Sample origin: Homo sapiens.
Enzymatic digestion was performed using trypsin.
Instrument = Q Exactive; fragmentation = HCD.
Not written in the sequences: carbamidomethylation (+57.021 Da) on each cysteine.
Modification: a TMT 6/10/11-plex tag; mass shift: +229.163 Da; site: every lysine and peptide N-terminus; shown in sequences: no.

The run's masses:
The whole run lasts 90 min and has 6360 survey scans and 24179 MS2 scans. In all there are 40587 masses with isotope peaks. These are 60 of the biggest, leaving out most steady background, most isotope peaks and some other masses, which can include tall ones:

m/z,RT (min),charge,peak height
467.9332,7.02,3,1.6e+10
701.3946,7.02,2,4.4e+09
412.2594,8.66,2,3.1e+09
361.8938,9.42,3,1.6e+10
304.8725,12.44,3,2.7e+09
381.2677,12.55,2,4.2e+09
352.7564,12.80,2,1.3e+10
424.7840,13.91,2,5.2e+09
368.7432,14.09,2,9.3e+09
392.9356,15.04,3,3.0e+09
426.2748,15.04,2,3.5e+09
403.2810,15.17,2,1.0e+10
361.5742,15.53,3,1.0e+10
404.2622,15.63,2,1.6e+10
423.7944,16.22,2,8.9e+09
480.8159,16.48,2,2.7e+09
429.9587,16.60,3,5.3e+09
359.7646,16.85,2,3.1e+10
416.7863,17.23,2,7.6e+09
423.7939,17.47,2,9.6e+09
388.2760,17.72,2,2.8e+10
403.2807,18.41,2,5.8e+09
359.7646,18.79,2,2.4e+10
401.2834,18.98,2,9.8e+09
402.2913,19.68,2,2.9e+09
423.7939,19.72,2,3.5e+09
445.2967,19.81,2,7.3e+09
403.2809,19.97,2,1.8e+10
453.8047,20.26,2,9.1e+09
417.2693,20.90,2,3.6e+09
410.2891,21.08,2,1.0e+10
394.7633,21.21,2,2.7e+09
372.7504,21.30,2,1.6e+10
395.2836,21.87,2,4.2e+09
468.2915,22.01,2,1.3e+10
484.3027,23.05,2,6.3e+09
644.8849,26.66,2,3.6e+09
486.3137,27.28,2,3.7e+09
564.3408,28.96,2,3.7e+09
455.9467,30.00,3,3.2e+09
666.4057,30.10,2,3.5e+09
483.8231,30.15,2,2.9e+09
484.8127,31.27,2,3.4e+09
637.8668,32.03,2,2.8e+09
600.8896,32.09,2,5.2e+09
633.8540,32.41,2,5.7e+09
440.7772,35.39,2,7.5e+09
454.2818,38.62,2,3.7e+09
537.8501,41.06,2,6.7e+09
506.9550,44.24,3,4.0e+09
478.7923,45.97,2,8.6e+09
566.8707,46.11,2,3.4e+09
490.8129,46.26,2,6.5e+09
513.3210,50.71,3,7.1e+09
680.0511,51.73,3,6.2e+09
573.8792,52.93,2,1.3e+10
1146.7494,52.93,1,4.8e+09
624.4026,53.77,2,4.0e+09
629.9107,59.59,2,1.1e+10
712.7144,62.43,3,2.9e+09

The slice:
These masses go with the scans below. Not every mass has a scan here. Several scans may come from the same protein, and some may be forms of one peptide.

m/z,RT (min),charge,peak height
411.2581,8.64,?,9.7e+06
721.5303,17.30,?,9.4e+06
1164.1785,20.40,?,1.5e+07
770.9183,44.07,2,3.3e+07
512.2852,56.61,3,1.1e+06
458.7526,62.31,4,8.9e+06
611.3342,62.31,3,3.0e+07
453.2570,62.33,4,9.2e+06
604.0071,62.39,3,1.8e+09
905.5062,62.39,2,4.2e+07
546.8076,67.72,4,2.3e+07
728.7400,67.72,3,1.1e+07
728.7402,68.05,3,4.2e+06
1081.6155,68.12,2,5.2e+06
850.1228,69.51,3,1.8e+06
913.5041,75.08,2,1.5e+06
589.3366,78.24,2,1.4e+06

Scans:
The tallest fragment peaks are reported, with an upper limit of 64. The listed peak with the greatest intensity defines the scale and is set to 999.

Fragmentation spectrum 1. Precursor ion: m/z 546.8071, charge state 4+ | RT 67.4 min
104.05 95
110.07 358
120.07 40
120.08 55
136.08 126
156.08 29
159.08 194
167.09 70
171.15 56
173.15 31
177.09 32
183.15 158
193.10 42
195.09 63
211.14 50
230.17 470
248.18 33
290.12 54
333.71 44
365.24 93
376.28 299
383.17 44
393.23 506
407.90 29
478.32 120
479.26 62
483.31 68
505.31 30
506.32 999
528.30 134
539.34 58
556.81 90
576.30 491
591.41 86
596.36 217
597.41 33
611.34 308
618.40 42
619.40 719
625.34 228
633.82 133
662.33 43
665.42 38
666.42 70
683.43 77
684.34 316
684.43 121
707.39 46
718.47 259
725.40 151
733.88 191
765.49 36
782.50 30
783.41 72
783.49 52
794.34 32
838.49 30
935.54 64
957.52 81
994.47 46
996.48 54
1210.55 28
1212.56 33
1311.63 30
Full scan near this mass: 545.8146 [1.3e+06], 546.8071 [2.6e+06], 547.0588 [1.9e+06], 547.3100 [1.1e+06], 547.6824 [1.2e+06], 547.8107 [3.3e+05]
Match: YLIVVTDGHPLEGYK with a sodium ion in place of a proton (+21.982 Da) (unlocalised)
Confidence: fairly confident
Identified fragments: 110.07 (Imm-H) | 136.08 (Imm-Y) | 167.09 (internal-GH-CO) | 183.15 (internal-PL-CO) | 195.09 (internal-GH) | 211.14 (internal-PL) | 230.17 (intact tag) | 365.24 (a(1)) | 376.28 (y(1)) | 393.23 (b(1)) | 478.32 (a(2)) | 506.32 (b(2)) | 539.34 (y(2)) | 591.41 (a(3)) | 596.36 (y(3)) | 619.40 (b(3)) | 625.34 (b(9)++) | 633.82 (y(9)++) | 684.34 (y(10)++) | 707.39 (y(4)-H2O) | 718.47 (b(4)) | 725.40 (y(4)) | 733.88 (y(11)++) | 783.41 (y(12)++) | 838.49 (y(5)) | 935.54 (y(6))

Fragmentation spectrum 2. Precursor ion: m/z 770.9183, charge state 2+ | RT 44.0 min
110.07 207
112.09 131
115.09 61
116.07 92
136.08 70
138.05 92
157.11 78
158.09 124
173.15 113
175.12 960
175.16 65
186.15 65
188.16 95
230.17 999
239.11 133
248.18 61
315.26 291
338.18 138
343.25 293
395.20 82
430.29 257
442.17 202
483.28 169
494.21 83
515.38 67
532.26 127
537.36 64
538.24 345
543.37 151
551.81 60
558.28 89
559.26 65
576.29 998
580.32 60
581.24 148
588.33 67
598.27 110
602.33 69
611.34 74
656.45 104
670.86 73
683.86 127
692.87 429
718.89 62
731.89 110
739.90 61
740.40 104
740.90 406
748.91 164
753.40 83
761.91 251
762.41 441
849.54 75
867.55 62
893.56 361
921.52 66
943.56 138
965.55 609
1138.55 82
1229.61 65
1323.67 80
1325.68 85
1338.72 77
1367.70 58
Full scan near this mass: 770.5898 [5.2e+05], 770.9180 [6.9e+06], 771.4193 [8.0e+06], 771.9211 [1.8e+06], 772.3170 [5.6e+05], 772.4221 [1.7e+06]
Match: LSIIATDHTYR + a sodium ion in place of a proton (+21.982 Da) (site open)
Confidence: fairly confident
Identified fragments: 110.07 (Imm-H) | 112.09 (Imm-R-NH3) | 136.08 (Imm-Y) | 157.11 (y(1)-H2O) | 158.09 (y(1)-NH3) | 175.12 (y(1)) | 230.17 (intact tag) | 239.11 (internal-HT) | 315.26 (a(1)) | 338.18 (y(2)) | 343.25 (b(1)) | 430.29 (b(2)) | 515.38 (a(3)) | 543.37 (b(3)) | 551.81 (b(8)++) | 558.28 (y(4)-H2O) | 559.26 (y(4)-NH3) | 576.29 (y(4)) | 602.33 (b(9)++) | 656.45 (b(4)) | 683.86 (b(10)++) | 761.91 (p-H2O++) | 762.41 (p-NH3++) | 965.55 (b(7))

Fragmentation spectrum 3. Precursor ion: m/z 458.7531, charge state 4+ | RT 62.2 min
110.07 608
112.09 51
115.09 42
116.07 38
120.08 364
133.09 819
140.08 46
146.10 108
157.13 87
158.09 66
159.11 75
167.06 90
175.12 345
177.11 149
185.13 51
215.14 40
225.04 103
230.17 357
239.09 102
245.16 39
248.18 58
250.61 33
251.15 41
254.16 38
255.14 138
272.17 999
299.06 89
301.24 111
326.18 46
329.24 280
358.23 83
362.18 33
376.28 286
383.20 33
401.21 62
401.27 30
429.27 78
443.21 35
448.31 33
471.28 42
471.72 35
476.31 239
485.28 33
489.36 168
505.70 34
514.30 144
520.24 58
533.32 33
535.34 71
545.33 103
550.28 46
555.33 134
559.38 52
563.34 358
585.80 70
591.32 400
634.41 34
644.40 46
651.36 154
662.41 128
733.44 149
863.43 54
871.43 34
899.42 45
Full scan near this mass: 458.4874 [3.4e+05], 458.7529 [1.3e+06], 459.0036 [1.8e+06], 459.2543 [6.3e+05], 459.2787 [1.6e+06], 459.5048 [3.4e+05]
Match: VFSVAITPDHLEPR + a sodium ion in place of a proton (+21.982 Da) (site open)
Confidence: fairly confident
Identified fragments: 110.07 (Imm-H) | 112.09 (Imm-R-NH3) | 120.08 (Imm-F) | 157.13 (internal-AI-CO) | 158.09 (y(1)-NH3) | 175.12 (y(1)) | 185.13 (internal-AI) | 215.14 (internal-IT) | 230.17 (intact tag) | 251.15 (internal-HL) | 254.16 (y(2)-H2O) | 255.14 (y(2)-NH3) | 272.17 (y(2)) | 301.24 (a(1)) | 326.18 (y(5)++) | 329.24 (b(1)) | 383.20 (y(3)-H2O) | 401.21 (y(3)) | 443.21 (y(7)++) | 448.31 (a(2)) | 476.31 (b(2)) | 514.30 (y(4)) | 535.34 (a(3)) | 545.33 (b(3)-H2O) | 550.28 (y(9)++) | 563.34 (b(3)) | 585.80 (y(10)++) | 634.41 (a(4)) | 644.40 (b(4)-H2O) | 651.36 (y(5)) | 662.41 (b(4)) | 733.44 (b(5))

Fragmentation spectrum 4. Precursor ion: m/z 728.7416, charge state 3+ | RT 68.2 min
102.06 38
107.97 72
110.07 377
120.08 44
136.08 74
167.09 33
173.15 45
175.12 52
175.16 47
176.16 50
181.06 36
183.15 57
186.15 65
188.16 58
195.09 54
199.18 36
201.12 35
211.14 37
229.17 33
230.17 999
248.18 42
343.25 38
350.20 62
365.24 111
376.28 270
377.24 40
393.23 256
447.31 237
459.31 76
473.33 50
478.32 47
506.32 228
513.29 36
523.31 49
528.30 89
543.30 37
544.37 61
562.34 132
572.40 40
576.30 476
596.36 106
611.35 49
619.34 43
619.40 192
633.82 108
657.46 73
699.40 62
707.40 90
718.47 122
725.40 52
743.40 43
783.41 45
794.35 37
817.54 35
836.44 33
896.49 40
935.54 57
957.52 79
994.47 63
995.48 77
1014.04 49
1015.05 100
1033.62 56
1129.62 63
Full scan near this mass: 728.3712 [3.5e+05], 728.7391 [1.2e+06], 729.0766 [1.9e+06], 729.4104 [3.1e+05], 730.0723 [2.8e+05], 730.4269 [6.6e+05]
The same neutral mass as scan 1, at another charge. The peaks in common include scan 1's b(3), b(4), y(1), y(3), y(4), y(6), y(9)++ and y(12)++.
Match: YLIVVTDGHPLEGYK with a sodium ion in place of a proton (+21.982 Da) (unlocalised)
Confidence: fairly confident
Identified fragments: 102.06 (Imm-E) | 110.07 (Imm-H) | 136.08 (Imm-Y) | 230.17 (intact tag) | 365.24 (a(1)) | 376.28 (y(1)) | 393.23 (b(1)) | 478.32 (a(2)) | 506.32 (b(2)) | 596.36 (y(3)) | 619.40 (b(3)) | 633.82 (y(9)++) | 718.47 (b(4)) | 725.40 (y(4)) | 783.41 (y(12)++) | 817.54 (b(5)) | 896.49 (y(14)++) | 935.54 (y(6)) | 1129.62 (y(8))

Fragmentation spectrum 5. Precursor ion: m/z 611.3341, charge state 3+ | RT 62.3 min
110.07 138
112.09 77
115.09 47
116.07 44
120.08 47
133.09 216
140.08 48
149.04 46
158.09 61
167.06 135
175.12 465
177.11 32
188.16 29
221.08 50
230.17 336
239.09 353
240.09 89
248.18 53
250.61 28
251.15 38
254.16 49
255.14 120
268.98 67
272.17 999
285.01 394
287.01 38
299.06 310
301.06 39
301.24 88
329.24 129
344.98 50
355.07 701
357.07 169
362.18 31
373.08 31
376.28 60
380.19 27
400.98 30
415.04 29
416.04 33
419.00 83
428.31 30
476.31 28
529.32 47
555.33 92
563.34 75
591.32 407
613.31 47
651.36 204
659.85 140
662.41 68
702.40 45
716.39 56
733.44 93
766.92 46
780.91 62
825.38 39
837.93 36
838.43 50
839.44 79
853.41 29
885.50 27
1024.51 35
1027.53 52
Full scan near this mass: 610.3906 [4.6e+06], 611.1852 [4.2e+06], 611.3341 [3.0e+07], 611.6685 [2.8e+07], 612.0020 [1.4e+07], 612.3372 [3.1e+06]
The same neutral mass as scan 3, in a different charge state and at about the same time. Recurring here: scan 3's b(1), b(2), b(3), b(4), b(5), y(1), y(2) and y(5).
Match: VFSVAITPDHLEPR + a sodium ion in place of a proton (+21.982 Da) (site open)
Confidence: fairly confident
Identified fragments: 110.07 (Imm-H) | 112.09 (Imm-R-NH3) | 120.08 (Imm-F) | 158.09 (y(1)-NH3) | 175.12 (y(1)) | 230.17 (intact tag) | 254.16 (y(2)-H2O) | 255.14 (y(2)-NH3) | 272.17 (y(2)) | 301.24 (a(1)) | 329.24 (b(1)) | 362.18 (internal-HLE-H2O) | 380.19 (internal-HLE) | 476.31 (b(2)) | 563.34 (b(3)) | 651.36 (y(5)) | 659.85 (b(10)++) | 662.41 (b(4)) | 716.39 (b(11)++) | 733.44 (b(5)) | 780.91 (b(12)++)

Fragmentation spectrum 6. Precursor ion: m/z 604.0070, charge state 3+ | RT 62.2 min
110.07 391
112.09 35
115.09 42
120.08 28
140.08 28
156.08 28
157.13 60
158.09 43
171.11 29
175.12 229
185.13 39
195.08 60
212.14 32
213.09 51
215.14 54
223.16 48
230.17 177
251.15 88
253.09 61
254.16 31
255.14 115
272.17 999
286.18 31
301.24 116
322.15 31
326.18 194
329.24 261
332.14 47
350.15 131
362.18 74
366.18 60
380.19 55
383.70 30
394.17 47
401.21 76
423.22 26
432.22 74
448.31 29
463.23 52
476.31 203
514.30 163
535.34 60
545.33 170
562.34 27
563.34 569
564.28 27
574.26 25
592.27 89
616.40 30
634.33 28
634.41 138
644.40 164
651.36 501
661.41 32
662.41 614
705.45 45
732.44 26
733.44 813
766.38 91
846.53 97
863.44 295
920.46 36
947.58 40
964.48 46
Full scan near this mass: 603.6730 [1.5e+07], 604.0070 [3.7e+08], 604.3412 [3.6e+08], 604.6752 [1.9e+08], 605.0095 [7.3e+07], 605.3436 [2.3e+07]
Compared with scan 5, this peptide measures about 21.98 Da lighter. Shared peaks include scan 5's b(1), b(2), b(3), b(4), b(5), y(1), y(2) and y(5).
Match: VFSVAITPDHLEPR
Confidence: confident
Identified fragments: 110.07 (Imm-H) | 112.09 (Imm-R-NH3) | 120.08 (Imm-F) | 157.13 (internal-AI-CO) | 158.09 (y(1)-NH3) | 171.11 (internal-VA) | 175.12 (y(1)) | 185.13 (internal-AI) | 213.09 (internal-PD) | 215.14 (internal-IT) | 223.16 (internal-HL-CO) | 230.17 (intact tag) | 251.15 (internal-HL) | 253.09 (internal-DH) | 254.16 (y(2)-H2O) | 255.14 (y(2)-NH3) | 272.17 (y(2)) | 286.18 (internal-AIT) | 301.24 (a(1)) | 326.18 (y(5)++) | 329.24 (b(1)) | 350.15 (internal-PDH) | 362.18 (internal-HLE-H2O) | 366.18 (internal-DHL) | 380.19 (internal-HLE) | 383.70 (y(6)++) | 401.21 (y(3)) | 423.22 (y(7)-H2O++) | 432.22 (y(7)++) | 448.31 (a(2)) | 463.23 (internal-PDHL) | 476.31 (b(2)) | 514.30 (y(4)) | 535.34 (a(3)) | 545.33 (b(3)-H2O) | 563.34 (b(3)) | 592.27 (internal-PDHLE) | 634.33 (y(5)-NH3) | 634.41 (a(4)) | 644.40 (b(4)-H2O) | 651.36 (y(5)) | 662.41 (b(4)) | 705.45 (a(5)) | 733.44 (b(5)) | 766.38 (y(6)) | 846.53 (b(6)) | 863.44 (y(7)) | 947.58 (b(7)) | 964.48 (y(8))

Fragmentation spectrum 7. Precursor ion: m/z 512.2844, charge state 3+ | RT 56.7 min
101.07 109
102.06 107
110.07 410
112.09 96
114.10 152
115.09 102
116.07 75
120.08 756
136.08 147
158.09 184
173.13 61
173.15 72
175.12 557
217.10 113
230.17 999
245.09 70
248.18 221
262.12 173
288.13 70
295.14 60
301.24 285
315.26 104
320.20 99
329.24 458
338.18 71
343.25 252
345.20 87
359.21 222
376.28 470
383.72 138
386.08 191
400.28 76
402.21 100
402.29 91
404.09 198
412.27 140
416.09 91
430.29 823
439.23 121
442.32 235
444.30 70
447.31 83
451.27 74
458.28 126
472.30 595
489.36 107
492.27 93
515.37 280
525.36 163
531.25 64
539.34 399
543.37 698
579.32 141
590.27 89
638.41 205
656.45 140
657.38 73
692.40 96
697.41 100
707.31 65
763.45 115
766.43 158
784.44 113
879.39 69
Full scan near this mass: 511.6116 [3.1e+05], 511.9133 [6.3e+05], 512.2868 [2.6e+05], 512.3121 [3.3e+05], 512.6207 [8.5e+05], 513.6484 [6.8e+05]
Relative to scan 2, the neutral mass is about 5.99 Da lighter. Shared peaks include that scan's b(1), b(2), b(3), b(4), y(1) and y(2).
Match: LSIIATDH[Oxidation]TYR
Confidence: leaning
Identified fragments: 110.07 (Imm-H) | 112.09 (Imm-R-NH3) | 136.08 (Imm-Y) | 158.09 (y(1)-NH3) | 175.12 (y(1)) | 230.17 (intact tag) | 288.13 (y(4)-NH3++) | 315.26 (a(1)) | 338.18 (y(2)) | 343.25 (b(1)) | 402.29 (a(2)) | 412.27 (b(2)-H2O) | 430.29 (b(2)) | 439.23 (y(3)) | 515.37 (a(3)) | 525.36 (b(3)-H2O) | 543.37 (b(3)) | 656.45 (b(4)) | 707.31 (y(5)) | 879.39 (y(7))

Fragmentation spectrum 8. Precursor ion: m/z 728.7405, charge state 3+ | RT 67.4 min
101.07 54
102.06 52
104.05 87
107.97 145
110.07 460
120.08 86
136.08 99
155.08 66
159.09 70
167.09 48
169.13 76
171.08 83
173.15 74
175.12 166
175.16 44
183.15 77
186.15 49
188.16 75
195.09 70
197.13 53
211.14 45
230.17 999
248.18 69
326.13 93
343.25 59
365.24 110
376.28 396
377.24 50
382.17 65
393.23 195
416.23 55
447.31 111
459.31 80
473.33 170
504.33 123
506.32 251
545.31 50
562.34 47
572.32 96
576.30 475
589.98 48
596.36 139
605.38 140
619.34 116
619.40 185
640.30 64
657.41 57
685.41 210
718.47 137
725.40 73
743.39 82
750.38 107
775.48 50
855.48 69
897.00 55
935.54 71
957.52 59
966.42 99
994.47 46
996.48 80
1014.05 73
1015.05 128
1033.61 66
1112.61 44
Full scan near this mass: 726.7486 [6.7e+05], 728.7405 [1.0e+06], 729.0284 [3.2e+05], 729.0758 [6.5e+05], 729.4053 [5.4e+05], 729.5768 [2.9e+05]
Match: no confident match

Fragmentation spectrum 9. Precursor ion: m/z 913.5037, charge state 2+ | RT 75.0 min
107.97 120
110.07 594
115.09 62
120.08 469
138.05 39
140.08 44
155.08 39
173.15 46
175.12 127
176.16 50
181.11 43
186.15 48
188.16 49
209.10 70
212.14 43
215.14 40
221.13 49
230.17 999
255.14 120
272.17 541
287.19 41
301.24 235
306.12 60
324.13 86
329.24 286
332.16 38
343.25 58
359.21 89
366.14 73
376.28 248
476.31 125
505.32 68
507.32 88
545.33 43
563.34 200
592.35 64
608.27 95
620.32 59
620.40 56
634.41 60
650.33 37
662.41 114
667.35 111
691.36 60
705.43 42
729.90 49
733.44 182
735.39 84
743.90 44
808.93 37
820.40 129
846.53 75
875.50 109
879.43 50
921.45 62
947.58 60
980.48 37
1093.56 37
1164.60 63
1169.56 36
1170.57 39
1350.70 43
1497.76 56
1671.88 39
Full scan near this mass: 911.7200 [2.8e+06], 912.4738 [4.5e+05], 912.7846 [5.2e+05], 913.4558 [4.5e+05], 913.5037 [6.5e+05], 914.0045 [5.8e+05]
Compared with scan 6, this peptide measures about 15.99 Da heavier. Recurring here: scan 6's b(2), b(3), b(4), b(5), b(6), b(7), y(1) and y(2). Moved by the same mass: scan 6's y(5) to 667.35, y(7) to 879.43, y(8) to 980.48.
Match: VFSVAITPDH[Oxidation]LEPR
Confidence: leaning
Identified fragments: 110.07 (Imm-H) | 120.08 (Imm-F) | 175.12 (y(1)) | 215.14 (internal-IT) | 230.17 (intact tag) | 255.14 (y(2)-NH3) | 272.17 (y(2)) | 301.24 (a(1)) | 329.24 (b(1)) | 366.14 (internal-PDH[Oxidation]) | 476.31 (b(2)) | 545.33 (b(3)-H2O) | 563.34 (b(3)) | 608.27 (internal-PDH[Oxidation]LE) | 634.41 (a(4)) | 650.33 (y(5)-NH3) | 662.41 (b(4)) | 667.35 (y(5)) | 733.44 (b(5)) | 846.53 (b(6)) | 879.43 (y(7)) | 947.58 (b(7)) | 980.48 (y(8)) | 1093.56 (y(9)) | 1164.60 (y(10)) | 1350.70 (y(12)) | 1497.76 (y(13))

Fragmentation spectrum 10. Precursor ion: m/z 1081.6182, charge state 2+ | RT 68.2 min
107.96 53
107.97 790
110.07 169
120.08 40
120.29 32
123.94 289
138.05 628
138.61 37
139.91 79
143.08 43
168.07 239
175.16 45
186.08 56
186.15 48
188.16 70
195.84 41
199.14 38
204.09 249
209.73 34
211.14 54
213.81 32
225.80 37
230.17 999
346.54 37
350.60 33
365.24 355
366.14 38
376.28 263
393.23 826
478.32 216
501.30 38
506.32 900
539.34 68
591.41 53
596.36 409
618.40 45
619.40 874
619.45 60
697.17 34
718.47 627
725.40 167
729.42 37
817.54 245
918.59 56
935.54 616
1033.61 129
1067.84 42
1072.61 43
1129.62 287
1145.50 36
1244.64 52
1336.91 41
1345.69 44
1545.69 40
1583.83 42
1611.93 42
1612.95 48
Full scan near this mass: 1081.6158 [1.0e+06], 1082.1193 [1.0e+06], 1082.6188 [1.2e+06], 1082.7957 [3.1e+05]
Compared with scan 1, the neutral mass is about 21.98 Da lighter. The peaks in common include that scan's b(2), b(3), b(4), y(1), y(2), y(3), y(4) and y(6).
Match: YLIVVTDGHPLEGYK
Confidence: confident
Identified fragments: 110.07 (Imm-H) | 199.14 (internal-VV) | 211.14 (internal-PL) | 230.17 (intact tag) | 365.24 (a(1)) | 376.28 (y(1)) | 393.23 (b(1)) | 478.32 (a(2)) | 506.32 (b(2)) | 539.34 (y(2)) | 591.41 (a(3)) | 596.36 (y(3)) | 619.40 (b(3)) | 718.47 (b(4)) | 725.40 (y(4)) | 817.54 (b(5)) | 918.59 (b(6)) | 935.54 (y(6)) | 1033.61 (b(7)) | 1072.61 (y(7)) | 1129.62 (y(8)) | 1244.64 (y(9)) | 1345.69 (y(10))

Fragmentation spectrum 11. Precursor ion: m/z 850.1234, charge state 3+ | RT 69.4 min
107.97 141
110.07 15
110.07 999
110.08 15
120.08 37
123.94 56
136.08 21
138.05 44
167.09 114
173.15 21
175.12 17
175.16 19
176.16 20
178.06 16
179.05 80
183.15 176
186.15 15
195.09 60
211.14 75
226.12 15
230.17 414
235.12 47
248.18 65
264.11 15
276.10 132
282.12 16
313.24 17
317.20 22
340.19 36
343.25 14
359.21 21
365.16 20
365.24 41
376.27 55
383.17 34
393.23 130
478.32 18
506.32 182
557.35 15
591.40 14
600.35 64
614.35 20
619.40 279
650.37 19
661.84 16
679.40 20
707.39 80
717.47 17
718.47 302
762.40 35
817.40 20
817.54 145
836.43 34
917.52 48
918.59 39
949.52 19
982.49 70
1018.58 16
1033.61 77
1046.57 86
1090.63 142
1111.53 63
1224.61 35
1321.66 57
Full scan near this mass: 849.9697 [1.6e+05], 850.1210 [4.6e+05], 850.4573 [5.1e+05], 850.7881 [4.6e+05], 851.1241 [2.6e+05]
Against scan 10, this peptide measures about 386.13 Da heavier. Shared peaks include scan 10's b(1), b(2), b(3), b(4), b(5), b(6) and b(7). Shifted by that mass: that scan's y(1) to 762.40 (y(4) here), y(3) to 982.49 (y(6) here), y(4) to 1111.53 (y(7) here), y(6) to 1321.66 (y(9) here).
Match: YLIVVTDGHPLEGYKEPC
Confidence: confident
Identified fragments: 110.07 (Imm-H) | 136.08 (Imm-Y) | 167.09 (internal-GH-CO) | 179.05 (y(1)) | 183.15 (internal-PL-CO) | 195.09 (internal-GH) | 211.14 (internal-PL) | 230.17 (intact tag) | 235.12 (internal-HP) | 276.10 (y(2)) | 340.19 (internal-PLE) | 365.24 (a(1)) | 393.23 (b(1)) | 478.32 (a(2)) | 506.32 (b(2)) | 591.40 (a(3)) | 614.35 (b(9)++) | 619.40 (b(3)) | 650.37 (internal-YKE) | 707.39 (internal-EGYK) | 718.47 (b(4)) | 762.40 (y(4)) | 817.54 (b(5)) | 917.52 (internal-PLEGYK) | 918.59 (b(6)) | 982.49 (y(6)) | 1033.61 (b(7)) | 1090.63 (b(8)) | 1111.53 (y(7)) | 1224.61 (y(8)) | 1321.66 (y(9))

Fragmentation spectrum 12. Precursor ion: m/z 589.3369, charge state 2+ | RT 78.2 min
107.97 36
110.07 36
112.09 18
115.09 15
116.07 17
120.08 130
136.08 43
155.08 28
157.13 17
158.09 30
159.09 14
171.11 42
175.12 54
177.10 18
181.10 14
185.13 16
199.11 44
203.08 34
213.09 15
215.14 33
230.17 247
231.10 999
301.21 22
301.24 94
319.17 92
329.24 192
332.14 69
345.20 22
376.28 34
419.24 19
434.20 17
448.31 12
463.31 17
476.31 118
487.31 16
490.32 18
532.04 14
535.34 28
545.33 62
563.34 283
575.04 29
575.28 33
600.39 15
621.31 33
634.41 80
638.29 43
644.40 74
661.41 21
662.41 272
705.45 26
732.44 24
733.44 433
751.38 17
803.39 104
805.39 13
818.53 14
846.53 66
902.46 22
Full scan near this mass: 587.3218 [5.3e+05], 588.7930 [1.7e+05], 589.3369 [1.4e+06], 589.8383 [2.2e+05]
Relative to scan 6, the neutral mass is about 632.34 Da lighter. Recurring here: that scan's b(1), b(2), b(3), b(4), b(5) and b(6). Moved by the same mass: that scan's y(7) to 231.10 (y(2) here), y(8) to 332.14 (y(3) here).
Match: VFSVAITPD
Confidence: confident
Identified fragments: 120.08 (Imm-F) | 157.13 (internal-AI-CO) | 171.11 (internal-VA) | 181.10 (internal-TP-H2O) | 185.13 (internal-AI) | 199.11 (internal-TP) | 213.09 (y(2)-H2O) | 215.14 (internal-IT) | 230.17 (intact tag) | 231.10 (y(2)) | 301.24 (a(1)) | 329.24 (b(1)) | 332.14 (y(3)) | 448.31 (a(2)) | 476.31 (b(2)) | 535.34 (a(3)) | 545.33 (b(3)-H2O) | 563.34 (b(3)) | 634.41 (a(4)) | 644.40 (b(4)-H2O) | 662.41 (b(4)) | 705.45 (a(5)) | 733.44 (b(5)) | 818.53 (a(6)) | 846.53 (b(6))

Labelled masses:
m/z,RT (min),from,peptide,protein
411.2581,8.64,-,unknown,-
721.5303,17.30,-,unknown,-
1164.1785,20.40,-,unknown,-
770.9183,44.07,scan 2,LSIIATDHTYR with a sodium ion in place of a proton (+21.982 Da) (unlocalised),COL6A1
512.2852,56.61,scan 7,LSIIATDH[Oxidation]TYR (uncertain),"COL6A1, if the peptide is right"
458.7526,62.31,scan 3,VFSVAITPDHLEPR + a sodium ion in place of a proton (+21.982 Da) (site open),COL6A1
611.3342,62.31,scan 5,VFSVAITPDHLEPR with a sodium ion in place of a proton (+21.982 Da) (unlocalised),COL6A1
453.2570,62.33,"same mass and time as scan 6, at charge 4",VFSVAITPDHLEPR,COL6A1
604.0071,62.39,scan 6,VFSVAITPDHLEPR,COL6A1
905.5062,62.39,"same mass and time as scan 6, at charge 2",VFSVAITPDHLEPR,COL6A1
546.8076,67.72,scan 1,"YLIVVTDGHPLEGYK and a sodium ion in place of a proton (+21.982 Da), position not fixed by the fragments",COL6A1
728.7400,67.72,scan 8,unknown,-
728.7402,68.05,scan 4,"YLIVVTDGHPLEGYK and a sodium ion in place of a proton (+21.982 Da), position not fixed by the fragments",COL6A1
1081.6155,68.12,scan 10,YLIVVTDGHPLEGYK,COL6A1
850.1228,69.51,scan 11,YLIVVTDGHPLEGYKEPC,COL6A1
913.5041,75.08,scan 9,VFSVAITPDH[Oxidation]LEPR (uncertain),"COL6A1, if the peptide is right"
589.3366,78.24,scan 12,VFSVAITPD,COL6A1

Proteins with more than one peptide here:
- Scans 1, 2, 3, 4, 5, 6, 10, 11 and 12: 5 peptides of Collagen alpha-1(VI) chain (COL6A1, P12109). These scans cover residues 152-169 and 186-210 of its 1028 residues. Scans 7 and 9 may belong here too.